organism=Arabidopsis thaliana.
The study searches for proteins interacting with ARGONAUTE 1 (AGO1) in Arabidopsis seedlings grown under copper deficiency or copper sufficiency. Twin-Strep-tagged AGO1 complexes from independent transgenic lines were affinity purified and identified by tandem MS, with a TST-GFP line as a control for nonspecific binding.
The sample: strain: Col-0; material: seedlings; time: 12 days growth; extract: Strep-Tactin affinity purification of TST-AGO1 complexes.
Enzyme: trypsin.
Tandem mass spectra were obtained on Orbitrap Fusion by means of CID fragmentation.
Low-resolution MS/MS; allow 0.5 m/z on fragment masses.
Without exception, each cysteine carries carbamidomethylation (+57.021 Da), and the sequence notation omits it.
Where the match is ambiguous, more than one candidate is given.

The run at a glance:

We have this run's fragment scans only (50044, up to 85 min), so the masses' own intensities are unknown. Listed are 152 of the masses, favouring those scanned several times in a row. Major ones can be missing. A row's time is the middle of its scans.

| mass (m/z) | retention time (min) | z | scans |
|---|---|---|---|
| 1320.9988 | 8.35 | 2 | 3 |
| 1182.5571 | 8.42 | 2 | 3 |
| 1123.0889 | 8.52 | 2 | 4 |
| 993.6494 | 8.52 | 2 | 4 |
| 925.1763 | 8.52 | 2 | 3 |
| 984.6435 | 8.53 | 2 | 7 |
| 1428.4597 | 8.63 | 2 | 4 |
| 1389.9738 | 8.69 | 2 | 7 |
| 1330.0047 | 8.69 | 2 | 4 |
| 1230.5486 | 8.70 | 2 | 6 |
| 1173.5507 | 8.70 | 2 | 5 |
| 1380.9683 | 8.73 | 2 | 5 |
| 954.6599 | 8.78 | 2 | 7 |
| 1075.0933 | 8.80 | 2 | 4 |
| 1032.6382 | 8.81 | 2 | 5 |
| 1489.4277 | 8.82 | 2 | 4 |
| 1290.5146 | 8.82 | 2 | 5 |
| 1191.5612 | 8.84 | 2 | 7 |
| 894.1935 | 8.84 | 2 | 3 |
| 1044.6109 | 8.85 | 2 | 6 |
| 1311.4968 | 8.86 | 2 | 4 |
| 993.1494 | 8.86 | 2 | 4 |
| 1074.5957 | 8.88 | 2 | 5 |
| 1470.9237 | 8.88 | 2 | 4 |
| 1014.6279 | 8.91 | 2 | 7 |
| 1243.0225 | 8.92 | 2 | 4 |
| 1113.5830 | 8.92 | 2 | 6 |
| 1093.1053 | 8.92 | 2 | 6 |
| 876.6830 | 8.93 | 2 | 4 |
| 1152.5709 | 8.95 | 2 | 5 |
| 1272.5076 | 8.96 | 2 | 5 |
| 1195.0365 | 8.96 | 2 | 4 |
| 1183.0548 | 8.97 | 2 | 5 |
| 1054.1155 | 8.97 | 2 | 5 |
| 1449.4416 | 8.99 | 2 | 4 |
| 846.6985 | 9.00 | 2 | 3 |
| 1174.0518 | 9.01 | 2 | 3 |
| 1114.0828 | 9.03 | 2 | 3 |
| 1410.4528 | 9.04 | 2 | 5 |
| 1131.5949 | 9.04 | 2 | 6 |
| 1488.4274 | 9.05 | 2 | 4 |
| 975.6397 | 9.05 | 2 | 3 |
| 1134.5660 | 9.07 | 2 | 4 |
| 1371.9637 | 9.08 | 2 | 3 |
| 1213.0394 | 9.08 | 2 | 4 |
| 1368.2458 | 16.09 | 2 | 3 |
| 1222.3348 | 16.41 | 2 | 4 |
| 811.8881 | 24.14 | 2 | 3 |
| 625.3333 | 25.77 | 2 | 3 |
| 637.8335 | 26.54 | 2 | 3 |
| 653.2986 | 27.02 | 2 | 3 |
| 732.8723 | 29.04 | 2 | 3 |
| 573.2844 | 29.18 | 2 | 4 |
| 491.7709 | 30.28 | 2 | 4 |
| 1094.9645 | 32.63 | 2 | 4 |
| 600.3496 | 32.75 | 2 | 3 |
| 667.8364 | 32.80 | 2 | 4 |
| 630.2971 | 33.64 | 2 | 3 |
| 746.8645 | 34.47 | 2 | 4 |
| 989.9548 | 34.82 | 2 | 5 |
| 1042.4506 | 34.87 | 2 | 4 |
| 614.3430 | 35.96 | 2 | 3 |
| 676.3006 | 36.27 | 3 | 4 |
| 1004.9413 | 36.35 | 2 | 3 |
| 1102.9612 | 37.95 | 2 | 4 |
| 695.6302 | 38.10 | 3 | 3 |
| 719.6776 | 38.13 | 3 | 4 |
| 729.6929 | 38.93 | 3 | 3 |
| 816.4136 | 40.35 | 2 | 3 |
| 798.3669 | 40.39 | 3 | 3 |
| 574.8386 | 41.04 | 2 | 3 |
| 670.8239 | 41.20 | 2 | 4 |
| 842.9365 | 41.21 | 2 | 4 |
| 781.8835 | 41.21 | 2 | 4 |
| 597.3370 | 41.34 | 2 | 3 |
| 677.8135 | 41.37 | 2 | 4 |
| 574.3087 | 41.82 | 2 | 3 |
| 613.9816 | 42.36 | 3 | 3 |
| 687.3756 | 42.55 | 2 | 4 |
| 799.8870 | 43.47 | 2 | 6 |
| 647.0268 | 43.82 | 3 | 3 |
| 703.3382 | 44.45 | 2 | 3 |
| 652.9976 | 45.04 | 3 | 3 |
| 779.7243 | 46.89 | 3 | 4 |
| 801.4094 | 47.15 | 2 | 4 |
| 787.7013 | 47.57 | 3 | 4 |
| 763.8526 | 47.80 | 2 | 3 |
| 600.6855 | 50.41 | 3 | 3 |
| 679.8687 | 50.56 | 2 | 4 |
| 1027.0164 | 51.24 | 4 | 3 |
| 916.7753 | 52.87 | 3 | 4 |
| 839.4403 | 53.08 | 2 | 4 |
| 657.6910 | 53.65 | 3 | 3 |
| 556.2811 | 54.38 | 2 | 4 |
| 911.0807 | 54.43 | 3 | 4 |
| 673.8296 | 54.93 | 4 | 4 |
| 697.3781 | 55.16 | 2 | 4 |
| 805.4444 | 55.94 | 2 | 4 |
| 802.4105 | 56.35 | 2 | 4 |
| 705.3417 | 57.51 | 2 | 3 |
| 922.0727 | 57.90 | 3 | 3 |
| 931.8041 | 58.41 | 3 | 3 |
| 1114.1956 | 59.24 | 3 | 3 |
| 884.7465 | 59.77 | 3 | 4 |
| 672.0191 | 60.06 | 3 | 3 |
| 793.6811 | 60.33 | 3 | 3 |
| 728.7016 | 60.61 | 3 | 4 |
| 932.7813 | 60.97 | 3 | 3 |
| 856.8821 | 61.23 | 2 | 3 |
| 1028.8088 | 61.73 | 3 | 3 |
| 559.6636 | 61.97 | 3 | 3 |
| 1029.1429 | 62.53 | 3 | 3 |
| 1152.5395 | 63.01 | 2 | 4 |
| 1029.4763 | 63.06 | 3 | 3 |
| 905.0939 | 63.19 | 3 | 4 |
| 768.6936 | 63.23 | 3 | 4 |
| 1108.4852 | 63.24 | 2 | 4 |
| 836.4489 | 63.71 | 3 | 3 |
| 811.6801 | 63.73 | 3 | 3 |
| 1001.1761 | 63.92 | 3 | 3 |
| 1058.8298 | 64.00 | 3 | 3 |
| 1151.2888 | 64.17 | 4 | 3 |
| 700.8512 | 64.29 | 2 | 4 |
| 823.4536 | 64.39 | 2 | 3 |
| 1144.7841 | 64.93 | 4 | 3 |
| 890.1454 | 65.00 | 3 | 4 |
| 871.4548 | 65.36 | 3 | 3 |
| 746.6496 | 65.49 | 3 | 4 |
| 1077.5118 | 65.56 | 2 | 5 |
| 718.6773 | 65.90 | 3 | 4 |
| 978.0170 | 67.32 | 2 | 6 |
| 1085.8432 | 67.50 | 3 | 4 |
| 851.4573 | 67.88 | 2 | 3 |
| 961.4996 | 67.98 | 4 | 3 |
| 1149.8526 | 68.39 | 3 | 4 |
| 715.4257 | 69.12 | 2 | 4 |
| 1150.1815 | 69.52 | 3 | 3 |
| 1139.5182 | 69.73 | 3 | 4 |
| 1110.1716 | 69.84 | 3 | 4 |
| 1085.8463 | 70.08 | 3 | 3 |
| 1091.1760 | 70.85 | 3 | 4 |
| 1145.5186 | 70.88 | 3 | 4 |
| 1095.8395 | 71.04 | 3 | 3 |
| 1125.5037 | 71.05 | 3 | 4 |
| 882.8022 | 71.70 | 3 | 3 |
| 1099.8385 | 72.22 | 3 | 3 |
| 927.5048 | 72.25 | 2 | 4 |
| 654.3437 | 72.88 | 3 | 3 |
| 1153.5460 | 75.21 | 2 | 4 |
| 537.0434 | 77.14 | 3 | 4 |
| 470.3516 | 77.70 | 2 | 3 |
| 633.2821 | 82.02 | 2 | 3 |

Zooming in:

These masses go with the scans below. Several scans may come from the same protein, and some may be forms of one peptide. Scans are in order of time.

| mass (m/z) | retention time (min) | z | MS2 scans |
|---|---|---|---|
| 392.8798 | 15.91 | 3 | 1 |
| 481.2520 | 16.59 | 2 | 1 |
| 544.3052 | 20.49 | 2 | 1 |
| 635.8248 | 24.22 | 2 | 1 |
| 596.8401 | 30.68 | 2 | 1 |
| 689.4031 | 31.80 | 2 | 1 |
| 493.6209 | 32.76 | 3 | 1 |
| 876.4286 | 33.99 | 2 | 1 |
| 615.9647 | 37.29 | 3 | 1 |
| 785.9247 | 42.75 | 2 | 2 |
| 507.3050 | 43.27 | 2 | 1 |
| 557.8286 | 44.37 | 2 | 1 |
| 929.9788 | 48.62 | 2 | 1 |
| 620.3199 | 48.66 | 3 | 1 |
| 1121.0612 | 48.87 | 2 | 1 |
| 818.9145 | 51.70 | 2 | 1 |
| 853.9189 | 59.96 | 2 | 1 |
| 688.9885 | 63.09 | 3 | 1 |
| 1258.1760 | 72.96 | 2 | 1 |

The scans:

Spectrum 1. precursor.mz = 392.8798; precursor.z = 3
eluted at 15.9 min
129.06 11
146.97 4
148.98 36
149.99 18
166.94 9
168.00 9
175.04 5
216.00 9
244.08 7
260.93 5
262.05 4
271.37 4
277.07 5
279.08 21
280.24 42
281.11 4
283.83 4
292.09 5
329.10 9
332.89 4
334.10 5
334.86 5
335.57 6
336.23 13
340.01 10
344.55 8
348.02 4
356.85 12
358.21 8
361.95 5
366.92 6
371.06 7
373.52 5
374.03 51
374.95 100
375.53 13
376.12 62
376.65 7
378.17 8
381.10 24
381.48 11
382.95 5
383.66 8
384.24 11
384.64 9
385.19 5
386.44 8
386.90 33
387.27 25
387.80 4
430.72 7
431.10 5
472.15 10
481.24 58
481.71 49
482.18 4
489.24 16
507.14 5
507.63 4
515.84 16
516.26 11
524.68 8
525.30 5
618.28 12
Rank 1: SKTNKELNDK (99%)
From: Photosystem I reaction center subunit N, chloroplastic (PSAN, P49107)
Annotated peaks:
146.97: y1
489.24: y4
618.28: y5
374.03: y6++
430.72: y7++
481.24: y8++
280.24: b5++
515.84: b9++
129.06: y1-H2O
216.00: b2 or b4++
472.15: y4-NH3 or y8-H2O++
386.90: precursor-H2O+++

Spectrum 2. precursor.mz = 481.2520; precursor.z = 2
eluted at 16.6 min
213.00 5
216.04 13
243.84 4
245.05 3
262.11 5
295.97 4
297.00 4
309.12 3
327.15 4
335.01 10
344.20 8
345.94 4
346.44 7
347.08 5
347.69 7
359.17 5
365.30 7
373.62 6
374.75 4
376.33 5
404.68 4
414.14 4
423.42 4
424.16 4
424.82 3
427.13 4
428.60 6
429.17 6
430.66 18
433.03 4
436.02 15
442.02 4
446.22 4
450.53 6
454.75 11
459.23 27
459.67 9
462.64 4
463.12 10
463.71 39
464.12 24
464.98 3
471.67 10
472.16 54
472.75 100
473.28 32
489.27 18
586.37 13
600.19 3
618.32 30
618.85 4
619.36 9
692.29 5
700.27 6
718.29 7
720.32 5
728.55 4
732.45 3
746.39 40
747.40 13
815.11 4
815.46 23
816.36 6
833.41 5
Compared with scan 1, this peptide measures about 215.13 Da lighter. The peaks in common include scan 1's y4, y5 and y7++.
Rank 1: TNKELNDK (99%)
From: Photosystem I reaction center subunit N, chloroplastic (PSAN, P49107)
Annotated peaks:
262.11: y2
376.33: y3
489.27: y4
618.32: y5
746.39: y6
430.66: y7++
216.04: b2
344.20: b3
586.37: b5
700.27: b6
815.46: b7
359.17: y3-NH3
327.15: b3-NH3
472.16: precursor-H2O++
747.40: y6 M+1
816.36: b7 M+1

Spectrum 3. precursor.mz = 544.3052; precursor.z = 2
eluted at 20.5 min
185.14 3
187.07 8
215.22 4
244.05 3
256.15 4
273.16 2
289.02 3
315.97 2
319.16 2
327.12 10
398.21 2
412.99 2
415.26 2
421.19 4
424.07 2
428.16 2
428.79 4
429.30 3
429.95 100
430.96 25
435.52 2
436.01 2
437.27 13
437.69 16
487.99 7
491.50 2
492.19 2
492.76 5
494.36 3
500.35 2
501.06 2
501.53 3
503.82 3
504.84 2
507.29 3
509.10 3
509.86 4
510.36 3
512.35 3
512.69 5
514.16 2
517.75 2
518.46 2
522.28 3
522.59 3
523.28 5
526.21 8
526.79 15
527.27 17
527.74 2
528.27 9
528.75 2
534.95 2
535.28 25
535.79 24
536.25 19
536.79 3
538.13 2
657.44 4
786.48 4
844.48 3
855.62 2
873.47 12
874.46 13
Rank 1: TLSESKPTPK (65%)
From: Aromatic aminotransferase ISS1 (ISS1, Q9C969), if the peptide is right
Annotated peaks:
657.44: y6
786.48: y7
873.47: y8
437.27: y8++
215.22: b2
844.48: b8
500.35: b5-H2O
187.07: a2
535.28: precursor-H2O++

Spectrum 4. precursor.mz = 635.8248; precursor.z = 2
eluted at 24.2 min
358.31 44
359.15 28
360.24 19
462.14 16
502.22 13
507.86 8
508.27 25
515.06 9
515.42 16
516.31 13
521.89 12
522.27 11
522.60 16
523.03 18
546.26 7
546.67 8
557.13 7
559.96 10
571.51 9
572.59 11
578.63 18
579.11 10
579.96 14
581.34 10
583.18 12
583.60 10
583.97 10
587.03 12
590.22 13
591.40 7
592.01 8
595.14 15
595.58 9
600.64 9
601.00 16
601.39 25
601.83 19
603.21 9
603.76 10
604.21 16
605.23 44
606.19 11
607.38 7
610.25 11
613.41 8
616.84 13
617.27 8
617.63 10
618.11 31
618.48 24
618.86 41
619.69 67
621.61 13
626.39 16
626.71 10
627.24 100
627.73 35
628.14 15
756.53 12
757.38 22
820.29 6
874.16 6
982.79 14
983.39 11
Rank 1: IREEVEPENR (25%)
From: RAF-like serine/threonine-protein kinase 20 (RAF20, Q9SAJ2), if the peptide is right
Annotated peaks:
515.42: y4
756.53: b6
982.79: b8
627.24: precursor-H2O++

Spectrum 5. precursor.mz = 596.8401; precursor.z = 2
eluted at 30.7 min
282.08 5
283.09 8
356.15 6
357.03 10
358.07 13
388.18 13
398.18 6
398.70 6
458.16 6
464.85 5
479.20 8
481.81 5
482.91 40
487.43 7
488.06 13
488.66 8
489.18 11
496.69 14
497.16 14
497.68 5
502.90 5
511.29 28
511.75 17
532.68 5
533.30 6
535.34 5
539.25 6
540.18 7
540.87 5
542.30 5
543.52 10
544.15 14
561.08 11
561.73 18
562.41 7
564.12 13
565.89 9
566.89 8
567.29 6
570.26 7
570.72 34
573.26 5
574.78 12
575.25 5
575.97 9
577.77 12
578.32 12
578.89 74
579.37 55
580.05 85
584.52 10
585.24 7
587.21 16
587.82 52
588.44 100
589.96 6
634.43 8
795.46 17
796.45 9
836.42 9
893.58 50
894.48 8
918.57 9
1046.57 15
Rank 1: GNKGTTFVLQK (99%)
From: Probable plastid-lipid-associated protein 12, chloroplastic (PAP12, Q8LAP6)
Annotated peaks:
388.18: y3
487.43: y4
634.43: y5
836.42: y7
893.58: y8
511.29: y9++
357.03: b4
458.16: b5
918.57: b9
1046.57: b10
282.08: b3-H2O
283.09: b3-NH3
542.30: b6-NH3
587.82: precursor-H2O++
894.48: y8 M+1

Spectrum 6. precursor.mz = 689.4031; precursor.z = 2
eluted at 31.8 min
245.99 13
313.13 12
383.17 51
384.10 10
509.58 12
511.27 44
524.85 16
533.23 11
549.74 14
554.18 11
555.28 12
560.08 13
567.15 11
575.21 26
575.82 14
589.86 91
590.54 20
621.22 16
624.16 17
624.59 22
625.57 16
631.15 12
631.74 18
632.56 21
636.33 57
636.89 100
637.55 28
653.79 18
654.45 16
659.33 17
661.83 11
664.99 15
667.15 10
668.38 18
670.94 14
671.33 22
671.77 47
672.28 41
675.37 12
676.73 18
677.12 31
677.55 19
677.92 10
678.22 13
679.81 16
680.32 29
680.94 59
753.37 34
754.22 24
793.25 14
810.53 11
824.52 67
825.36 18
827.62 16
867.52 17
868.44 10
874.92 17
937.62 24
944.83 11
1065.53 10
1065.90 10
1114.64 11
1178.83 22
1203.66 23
Rank 1: AQLQLAEIKHAR (99%)
From: Chlorophyll a-b binding protein CP29.2, chloroplastic (LHCB4.2, Q9XF88) (or a close relative)
Annotated peaks:
245.99: y2
383.17: y3
511.27: y4
624.59: y5
753.37: y6
824.52: y7
937.62: y8
1065.53: y9
1178.83: y10
589.86: y10++
313.13: b3
554.18: b5
867.52: b8
1203.66: b11
1114.64: b10-H2O
680.32: precursor-H2O++
384.10: y3 M+1
825.36: y7 M+1
868.44: b8 M+1

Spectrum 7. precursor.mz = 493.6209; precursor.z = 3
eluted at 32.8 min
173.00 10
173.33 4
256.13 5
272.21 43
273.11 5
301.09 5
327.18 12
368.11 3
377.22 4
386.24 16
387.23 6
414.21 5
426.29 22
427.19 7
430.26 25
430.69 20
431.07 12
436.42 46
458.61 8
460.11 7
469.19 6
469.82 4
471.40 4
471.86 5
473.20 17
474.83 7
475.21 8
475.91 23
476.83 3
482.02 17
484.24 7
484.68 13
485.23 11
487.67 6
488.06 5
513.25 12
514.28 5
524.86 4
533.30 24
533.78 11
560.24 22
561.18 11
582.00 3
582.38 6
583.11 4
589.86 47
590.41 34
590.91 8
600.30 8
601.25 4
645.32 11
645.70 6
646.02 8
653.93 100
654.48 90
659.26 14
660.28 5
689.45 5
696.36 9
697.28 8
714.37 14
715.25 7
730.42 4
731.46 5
Rank 1: TAQLQLAEIKHAR (99%)
From: Chlorophyll a-b binding protein CP29.1, chloroplastic (LHCB4.1, Q07473)
Annotated peaks:
377.22: y6++
533.30: y9++
589.86: y10++
653.93: y11++
436.42: y11+++
689.45: y12++
173.00: b2
301.09: b3
414.21: b4
484.68: b9++
475.91: b9-H2O++
386.24: a4

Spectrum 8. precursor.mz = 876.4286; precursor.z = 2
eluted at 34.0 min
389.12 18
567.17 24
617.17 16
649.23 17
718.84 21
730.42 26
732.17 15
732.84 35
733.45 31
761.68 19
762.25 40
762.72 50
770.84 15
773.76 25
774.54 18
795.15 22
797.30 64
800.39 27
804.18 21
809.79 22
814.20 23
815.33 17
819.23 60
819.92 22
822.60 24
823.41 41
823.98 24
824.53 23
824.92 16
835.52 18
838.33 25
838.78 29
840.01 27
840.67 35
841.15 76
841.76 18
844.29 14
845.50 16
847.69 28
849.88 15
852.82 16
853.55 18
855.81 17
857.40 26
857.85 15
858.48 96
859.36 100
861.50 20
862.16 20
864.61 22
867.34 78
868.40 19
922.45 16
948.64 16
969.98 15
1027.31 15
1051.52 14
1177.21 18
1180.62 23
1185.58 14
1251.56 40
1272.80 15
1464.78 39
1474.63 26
Rank 1: STQALAEEQKVSSDMK (99%)
From: RAF-like serine/threonine-protein kinase 20 (RAF20, Q9SAJ2)
Annotated peaks:
567.17: y5
922.45: y8
1051.52: y9
1180.62: y10
1251.56: y11
1185.58: b11
1272.80: b12
1474.63: b14
649.23: y6-NH3
867.34: precursor-H2O++

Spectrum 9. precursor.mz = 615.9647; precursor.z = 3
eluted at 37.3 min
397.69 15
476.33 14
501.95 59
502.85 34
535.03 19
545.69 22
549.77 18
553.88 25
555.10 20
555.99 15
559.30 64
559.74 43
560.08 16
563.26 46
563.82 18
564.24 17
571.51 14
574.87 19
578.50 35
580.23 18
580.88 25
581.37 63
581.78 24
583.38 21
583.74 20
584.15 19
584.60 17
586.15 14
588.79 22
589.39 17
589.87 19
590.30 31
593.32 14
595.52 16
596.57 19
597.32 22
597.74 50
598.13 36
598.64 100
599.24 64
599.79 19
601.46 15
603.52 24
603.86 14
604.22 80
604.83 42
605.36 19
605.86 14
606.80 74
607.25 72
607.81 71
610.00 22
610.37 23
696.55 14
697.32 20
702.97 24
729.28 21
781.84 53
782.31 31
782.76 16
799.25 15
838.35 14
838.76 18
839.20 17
Rank 1: GLIGISHTGSECASDVSR (90%)
From: RAF-like serine/threonine-protein kinase 20 (RAF20, Q9SAJ2)
Annotated peaks:
476.33: y4
563.26: y5
781.84: y15++
838.35: y16++
606.80: b12++

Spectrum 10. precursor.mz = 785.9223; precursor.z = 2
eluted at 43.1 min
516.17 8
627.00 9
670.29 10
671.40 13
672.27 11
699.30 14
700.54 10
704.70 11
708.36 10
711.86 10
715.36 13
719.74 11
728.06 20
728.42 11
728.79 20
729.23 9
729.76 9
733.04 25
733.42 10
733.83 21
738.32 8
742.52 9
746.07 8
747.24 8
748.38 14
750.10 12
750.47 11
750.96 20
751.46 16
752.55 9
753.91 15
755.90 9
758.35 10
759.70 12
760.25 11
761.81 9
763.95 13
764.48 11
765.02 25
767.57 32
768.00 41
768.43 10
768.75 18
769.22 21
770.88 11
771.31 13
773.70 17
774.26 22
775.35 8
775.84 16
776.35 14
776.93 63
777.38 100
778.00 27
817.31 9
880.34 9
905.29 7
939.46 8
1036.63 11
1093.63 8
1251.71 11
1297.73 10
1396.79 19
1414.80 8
Rank 1: RYSGALNAYSTIVR (90%)
From: Mitochondrial uncoupling protein 1 (PUMP1, O81845)
Annotated peaks:
738.32: y6
1036.63: y9
1251.71: y12
1414.80: y13
1297.73: b12
1396.79: b13
905.29: y8-H2O
777.38: precursor-H2O++

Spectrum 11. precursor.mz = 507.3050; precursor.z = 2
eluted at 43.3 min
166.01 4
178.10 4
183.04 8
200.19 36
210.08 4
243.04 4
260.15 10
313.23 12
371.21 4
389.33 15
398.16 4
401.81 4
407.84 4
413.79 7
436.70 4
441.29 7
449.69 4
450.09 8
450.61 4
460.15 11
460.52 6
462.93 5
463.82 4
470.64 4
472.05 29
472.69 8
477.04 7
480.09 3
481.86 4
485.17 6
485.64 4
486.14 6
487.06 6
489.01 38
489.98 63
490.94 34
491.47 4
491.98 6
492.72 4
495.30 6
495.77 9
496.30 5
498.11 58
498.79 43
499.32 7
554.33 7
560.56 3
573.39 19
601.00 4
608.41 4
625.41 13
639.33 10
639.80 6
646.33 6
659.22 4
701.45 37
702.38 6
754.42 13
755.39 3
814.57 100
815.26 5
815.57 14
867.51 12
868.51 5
Relative to scan 6, this peptide measures about 364.20 Da lighter. Recurring here: scan 6's b3, b5 and b8. Moved by the same mass: that scan's y5 to 260.15 (y2 here), y6 to 389.33 (y3 here), y8 to 573.39 (y5 here), y9 to 701.45 (y6 here), y10 to 814.57 (y7 here).
Rank 1: AQLQLAEIK (99%)
From: Chlorophyll a-b binding protein CP29.2, chloroplastic (LHCB4.2, Q9XF88) (or a close relative)
Annotated peaks:
260.15: y2
389.33: y3
573.39: y5
701.45: y6
814.57: y7
472.05: y8++
200.19: b2
313.23: b3
441.29: b4
554.33: b5
625.41: b6
754.42: b7
867.51: b8
371.21: y3-H2O
183.04: b2-NH3
608.41: b6-NH3
498.11: precursor-H2O++
702.38: y6 M+1
755.39: b7 M+1
868.51: b8 M+1

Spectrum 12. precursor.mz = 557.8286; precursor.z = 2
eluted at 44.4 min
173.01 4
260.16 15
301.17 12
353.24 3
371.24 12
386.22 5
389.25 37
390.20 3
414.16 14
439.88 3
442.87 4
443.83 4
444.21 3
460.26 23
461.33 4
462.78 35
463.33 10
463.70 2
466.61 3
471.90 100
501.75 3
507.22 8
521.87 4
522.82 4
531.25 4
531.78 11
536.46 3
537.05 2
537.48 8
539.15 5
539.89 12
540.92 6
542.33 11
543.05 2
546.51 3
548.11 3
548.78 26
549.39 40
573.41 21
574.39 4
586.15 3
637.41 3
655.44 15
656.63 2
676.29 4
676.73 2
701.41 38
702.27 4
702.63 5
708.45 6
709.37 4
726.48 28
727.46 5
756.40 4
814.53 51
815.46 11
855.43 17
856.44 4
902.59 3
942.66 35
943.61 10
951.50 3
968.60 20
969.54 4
Against scan 11, the neutral mass is about 101.05 Da heavier. Recurring here: that scan's y2, y3, y5, y6, y7 and y8++. Moved by the same mass: that scan's b2 to 301.17 (b3 here), b3 to 414.16 (b4 here), b4 to 542.33 (b5 here), b5 to 655.44 (b6 here), b6 to 726.48 (b7 here).
Rank 1: TAQLQLAEIK (99%)
From: Chlorophyll a-b binding protein CP29.1, chloroplastic (LHCB4.1, Q07473)
Annotated peaks:
260.16: y2
389.25: y3
460.26: y4
573.41: y5
701.41: y6
814.53: y7
942.66: y8
471.90: y8++
301.17: b3
414.16: b4
542.33: b5
655.44: b6
726.48: b7
855.43: b8
968.60: b9
371.24: y3-H2O
462.78: y8-H2O++
637.41: b6-H2O
708.45: b7-H2O
951.50: b9-NH3
386.22: a4
548.78: precursor-H2O++
390.20: y3 M+1
461.33: y4 M+1
574.39: y5 M+1
656.63: b6 M+1
702.27: y6 M+1
727.46: b7 M+1
815.46: y7 M+1
856.44: b8 M+1
943.61: y8 M+1
969.54: b9 M+1

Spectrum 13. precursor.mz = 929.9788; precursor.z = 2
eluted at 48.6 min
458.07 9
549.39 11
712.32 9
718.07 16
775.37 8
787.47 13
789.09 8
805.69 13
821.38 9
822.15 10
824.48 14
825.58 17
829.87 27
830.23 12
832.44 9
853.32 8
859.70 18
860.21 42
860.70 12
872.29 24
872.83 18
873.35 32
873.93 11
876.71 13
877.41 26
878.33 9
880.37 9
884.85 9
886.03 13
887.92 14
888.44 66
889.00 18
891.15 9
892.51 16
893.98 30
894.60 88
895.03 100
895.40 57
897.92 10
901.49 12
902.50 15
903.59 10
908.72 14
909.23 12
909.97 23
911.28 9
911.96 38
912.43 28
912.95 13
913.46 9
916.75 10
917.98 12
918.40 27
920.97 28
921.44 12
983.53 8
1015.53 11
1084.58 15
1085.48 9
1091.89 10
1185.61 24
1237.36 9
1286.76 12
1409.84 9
Rank 1: LSKEDTTGSDLYVGFVK (99%)
From: Beta-amylase 3, chloroplastic (BAM3, O23553)
Annotated peaks:
549.39: y5
712.32: y6
825.58: y7
1084.58: y10
1185.61: y11
1286.76: y12
873.35: y16++
775.37: b7
832.44: b8
1409.84: b13
901.49: b9-H2O
902.50: b9-NH3
920.97: precursor-H2O++
903.59: b9-NH3 M+1
1085.48: y10 M+1

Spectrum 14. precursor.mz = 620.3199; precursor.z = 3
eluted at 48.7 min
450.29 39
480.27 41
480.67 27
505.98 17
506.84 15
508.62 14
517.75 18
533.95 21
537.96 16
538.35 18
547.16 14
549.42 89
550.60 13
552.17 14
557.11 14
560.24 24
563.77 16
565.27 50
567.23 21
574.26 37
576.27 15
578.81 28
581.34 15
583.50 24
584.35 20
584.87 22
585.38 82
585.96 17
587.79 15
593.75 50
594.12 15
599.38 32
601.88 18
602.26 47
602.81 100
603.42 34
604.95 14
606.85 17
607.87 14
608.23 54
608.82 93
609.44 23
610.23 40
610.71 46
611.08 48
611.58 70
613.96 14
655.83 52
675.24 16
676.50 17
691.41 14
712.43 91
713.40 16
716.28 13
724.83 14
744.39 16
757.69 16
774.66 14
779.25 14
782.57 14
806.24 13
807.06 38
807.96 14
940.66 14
Rank 1: LSKEDTTGSDLYVGFVK (90%)
From: Beta-amylase 3, chloroplastic (BAM3, O23553)
Annotated peaks:
450.29: y4
549.42: y5
712.43: y6
940.66: y8
593.75: y11++
517.75: b10++
574.26: b11++
655.83: b12++
550.60: y5 M+1
713.40: y6 M+1

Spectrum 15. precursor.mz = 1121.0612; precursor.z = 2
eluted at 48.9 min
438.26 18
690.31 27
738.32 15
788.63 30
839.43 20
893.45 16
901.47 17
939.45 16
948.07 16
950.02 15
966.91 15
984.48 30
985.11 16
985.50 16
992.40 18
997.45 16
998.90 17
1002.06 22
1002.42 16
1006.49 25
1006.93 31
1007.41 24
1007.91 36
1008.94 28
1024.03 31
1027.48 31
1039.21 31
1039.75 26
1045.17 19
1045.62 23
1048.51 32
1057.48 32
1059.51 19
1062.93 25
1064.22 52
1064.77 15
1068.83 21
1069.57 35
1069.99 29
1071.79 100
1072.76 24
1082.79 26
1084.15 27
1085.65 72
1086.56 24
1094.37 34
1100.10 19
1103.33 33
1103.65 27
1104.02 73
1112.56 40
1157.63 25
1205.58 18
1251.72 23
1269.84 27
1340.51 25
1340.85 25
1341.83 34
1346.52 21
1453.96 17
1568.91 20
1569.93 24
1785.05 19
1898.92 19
Rank 1: VPFISEDIALECEGKDKYK (99%)
From: Photosystem I reaction center subunit N, chloroplastic (PSAN, P49107)
Annotated peaks:
438.26: y3
738.32: y6
1027.48: y8
1269.84: y10
1340.85: y11
1453.96: y12
1568.91: y13
1785.05: y15
1071.79: y18++
788.63: b7
901.47: b8
1085.65: b10
1048.51: b18++
1251.72: y10-H2O
1086.56: b10 M+1

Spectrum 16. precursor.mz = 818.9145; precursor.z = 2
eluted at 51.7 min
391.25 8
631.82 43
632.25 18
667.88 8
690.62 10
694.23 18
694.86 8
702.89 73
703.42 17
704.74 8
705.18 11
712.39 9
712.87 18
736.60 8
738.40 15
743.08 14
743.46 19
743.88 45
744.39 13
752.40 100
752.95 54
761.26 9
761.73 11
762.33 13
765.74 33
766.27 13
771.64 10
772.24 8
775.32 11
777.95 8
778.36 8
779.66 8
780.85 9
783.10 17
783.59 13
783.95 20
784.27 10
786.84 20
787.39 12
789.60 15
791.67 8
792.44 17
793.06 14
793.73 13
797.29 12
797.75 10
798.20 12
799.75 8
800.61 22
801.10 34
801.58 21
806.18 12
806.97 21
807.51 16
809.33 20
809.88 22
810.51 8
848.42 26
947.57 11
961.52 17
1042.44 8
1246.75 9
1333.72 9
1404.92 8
Rank 1: NLYGEVIGTRTEAVD (99%)
From: Chlorophyll a-b binding protein CP29.2, chloroplastic (LHCB4.2, Q9XF88)
Annotated peaks:
848.42: y8
961.52: y9
1246.75: y12
391.25: b3
789.60: b7
947.57: b9
1333.72: b12
1404.92: b13
702.89: b13++
752.40: b14++
1042.44: y10-H2O
809.88: precursor-H2O++

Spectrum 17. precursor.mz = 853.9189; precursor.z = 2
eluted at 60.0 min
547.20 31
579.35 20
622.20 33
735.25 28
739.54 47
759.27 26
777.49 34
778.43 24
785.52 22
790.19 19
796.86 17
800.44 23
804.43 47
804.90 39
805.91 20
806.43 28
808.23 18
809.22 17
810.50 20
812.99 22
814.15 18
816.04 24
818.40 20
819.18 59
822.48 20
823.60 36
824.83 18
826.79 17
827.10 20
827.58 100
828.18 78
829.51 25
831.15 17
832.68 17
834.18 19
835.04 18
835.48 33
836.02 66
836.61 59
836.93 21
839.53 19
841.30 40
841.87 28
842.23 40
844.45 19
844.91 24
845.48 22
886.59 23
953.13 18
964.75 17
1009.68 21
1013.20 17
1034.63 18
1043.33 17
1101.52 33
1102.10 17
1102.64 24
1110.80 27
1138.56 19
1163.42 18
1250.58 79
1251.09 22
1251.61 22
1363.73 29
Against scan 15, the neutral mass is about 534.28 Da lighter. Moved by the same mass, divided by the ion's charge: scan 15's y10 to 735.25 (y6 here), y11 to 806.43 (y7 here), y13 to 1034.63 (y9 here), y15 to 1250.58 (y11 here), y18++ to 804.43 (y14++ here).
Rank 1: VPFISEDIALECEGK (90%)
From: Photosystem I reaction center subunit N, chloroplastic (PSAN, P49107)
Annotated peaks:
622.20: y5
735.25: y6
806.43: y7
1034.63: y9
1163.42: y10
1250.58: y11
1363.73: y12
804.43: y14++
844.91: precursor-H2O++

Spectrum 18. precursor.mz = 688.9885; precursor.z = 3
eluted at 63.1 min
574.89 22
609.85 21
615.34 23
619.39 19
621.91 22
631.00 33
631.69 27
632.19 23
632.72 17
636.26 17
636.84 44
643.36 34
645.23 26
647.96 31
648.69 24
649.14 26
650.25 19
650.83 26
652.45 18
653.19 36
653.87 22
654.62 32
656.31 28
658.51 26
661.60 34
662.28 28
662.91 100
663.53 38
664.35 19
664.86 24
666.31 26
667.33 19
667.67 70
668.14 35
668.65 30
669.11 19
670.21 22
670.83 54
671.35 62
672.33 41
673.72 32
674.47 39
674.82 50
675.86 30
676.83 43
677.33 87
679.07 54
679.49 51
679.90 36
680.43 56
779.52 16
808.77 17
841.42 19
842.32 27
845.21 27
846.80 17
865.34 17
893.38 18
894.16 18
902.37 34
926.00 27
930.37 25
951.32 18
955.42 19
Rank 1: unassigned

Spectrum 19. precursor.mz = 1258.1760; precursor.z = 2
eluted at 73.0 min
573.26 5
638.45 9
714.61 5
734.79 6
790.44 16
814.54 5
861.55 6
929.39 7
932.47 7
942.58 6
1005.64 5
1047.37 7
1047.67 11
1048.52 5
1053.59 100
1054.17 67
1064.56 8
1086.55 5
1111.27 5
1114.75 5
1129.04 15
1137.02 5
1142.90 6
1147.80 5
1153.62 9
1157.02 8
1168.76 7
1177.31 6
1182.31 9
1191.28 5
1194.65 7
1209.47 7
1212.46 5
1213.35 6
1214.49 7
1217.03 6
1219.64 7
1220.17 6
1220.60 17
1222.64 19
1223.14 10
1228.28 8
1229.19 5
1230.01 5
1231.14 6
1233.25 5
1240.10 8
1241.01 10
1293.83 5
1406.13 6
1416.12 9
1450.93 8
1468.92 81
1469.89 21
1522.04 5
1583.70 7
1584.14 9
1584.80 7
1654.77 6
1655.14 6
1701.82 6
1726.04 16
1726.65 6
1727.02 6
Relative to scan 12, this peptide measures about 1400.69 Da heavier. Shared peaks include that scan's y5, y7 and y8. Shifted by that mass: scan 12's b3 to 1701.82 (b16 here).
Rank 1: FFDPLGLAADPEKTAQLQLAEIK (99%)
From: Chlorophyll a-b binding protein CP29.1, chloroplastic (LHCB4.1, Q07473)
Annotated peaks:
573.26: y5
814.54: y7
942.58: y8
1114.75: y10
1468.92: y13
1584.14: y14
1655.14: y15
1726.04: y16
1053.59: y20++
1111.27: y21++
790.44: b7
861.55: b8
932.47: b9
1047.67: b10
1701.82: b16
1129.04: b21++
1450.93: y13-H2O
1048.52: b10 M+1
1469.89: y13 M+1

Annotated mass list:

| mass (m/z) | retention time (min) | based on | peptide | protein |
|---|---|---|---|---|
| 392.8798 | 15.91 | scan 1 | SKTNKELNDK | PSAN |
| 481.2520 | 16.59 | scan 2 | TNKELNDK | PSAN |
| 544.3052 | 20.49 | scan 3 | TLSESKPTPK (uncertain) | ISS1, if the peptide is right |
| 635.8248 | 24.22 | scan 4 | IREEVEPENR (only a guess) | RAF20, if the peptide is right |
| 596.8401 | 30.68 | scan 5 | GNKGTTFVLQK | PAP12 |
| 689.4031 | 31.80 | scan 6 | AQLQLAEIKHAR | LHCB4.2 (or a close relative) |
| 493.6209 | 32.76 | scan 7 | TAQLQLAEIKHAR | LHCB4.1 |
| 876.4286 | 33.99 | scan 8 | STQALAEEQKVSSDMK | RAF20 |
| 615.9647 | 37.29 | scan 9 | GLIGISHTGSECASDVSR | RAF20 |
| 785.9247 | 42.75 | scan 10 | RYSGALNAYSTIVR | PUMP1 |
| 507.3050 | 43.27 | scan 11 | AQLQLAEIK | LHCB4.2 (or a close relative) |
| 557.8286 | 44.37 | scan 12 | TAQLQLAEIK | LHCB4.1 |
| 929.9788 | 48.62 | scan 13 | LSKEDTTGSDLYVGFVK | BAM3 |
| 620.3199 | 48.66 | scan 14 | LSKEDTTGSDLYVGFVK | BAM3 |
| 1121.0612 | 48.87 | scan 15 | VPFISEDIALECEGKDKYK | PSAN |
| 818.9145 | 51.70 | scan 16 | NLYGEVIGTRTEAVD | LHCB4.2 |
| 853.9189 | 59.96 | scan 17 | VPFISEDIALECEGK | PSAN |
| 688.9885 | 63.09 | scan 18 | unknown | - |
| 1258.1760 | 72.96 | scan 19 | FFDPLGLAADPEKTAQLQLAEIK | LHCB4.1 |

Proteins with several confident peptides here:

- Scans 1, 2, 15 and 17: 4 peptides of Photosystem I reaction center subunit N, chloroplastic (PSAN, P49107). These scans cover residues 96-105 and 144-162 of its 171 residues.
- Scans 6, 11 and 16: 3 peptides of Chlorophyll a-b binding protein CP29.2, chloroplastic (LHCB4.2, Q9XF88). These scans cover residues 101-115 and 233-244 of its 287 residues. 2 of the peptides could also come from a close relative.
- Scans 7, 12 and 19: 3 peptides of Chlorophyll a-b binding protein CP29.1, chloroplastic (LHCB4.1, Q07473). These scans cover residues 222-247 of its 290 residues.
- Scans 8 and 9: 2 peptides of RAF-like serine/threonine-protein kinase 20 (RAF20, Q9SAJ2). These scans cover residues 97-114 and 501-516 of its 1248 residues. Scan 4 may belong here too.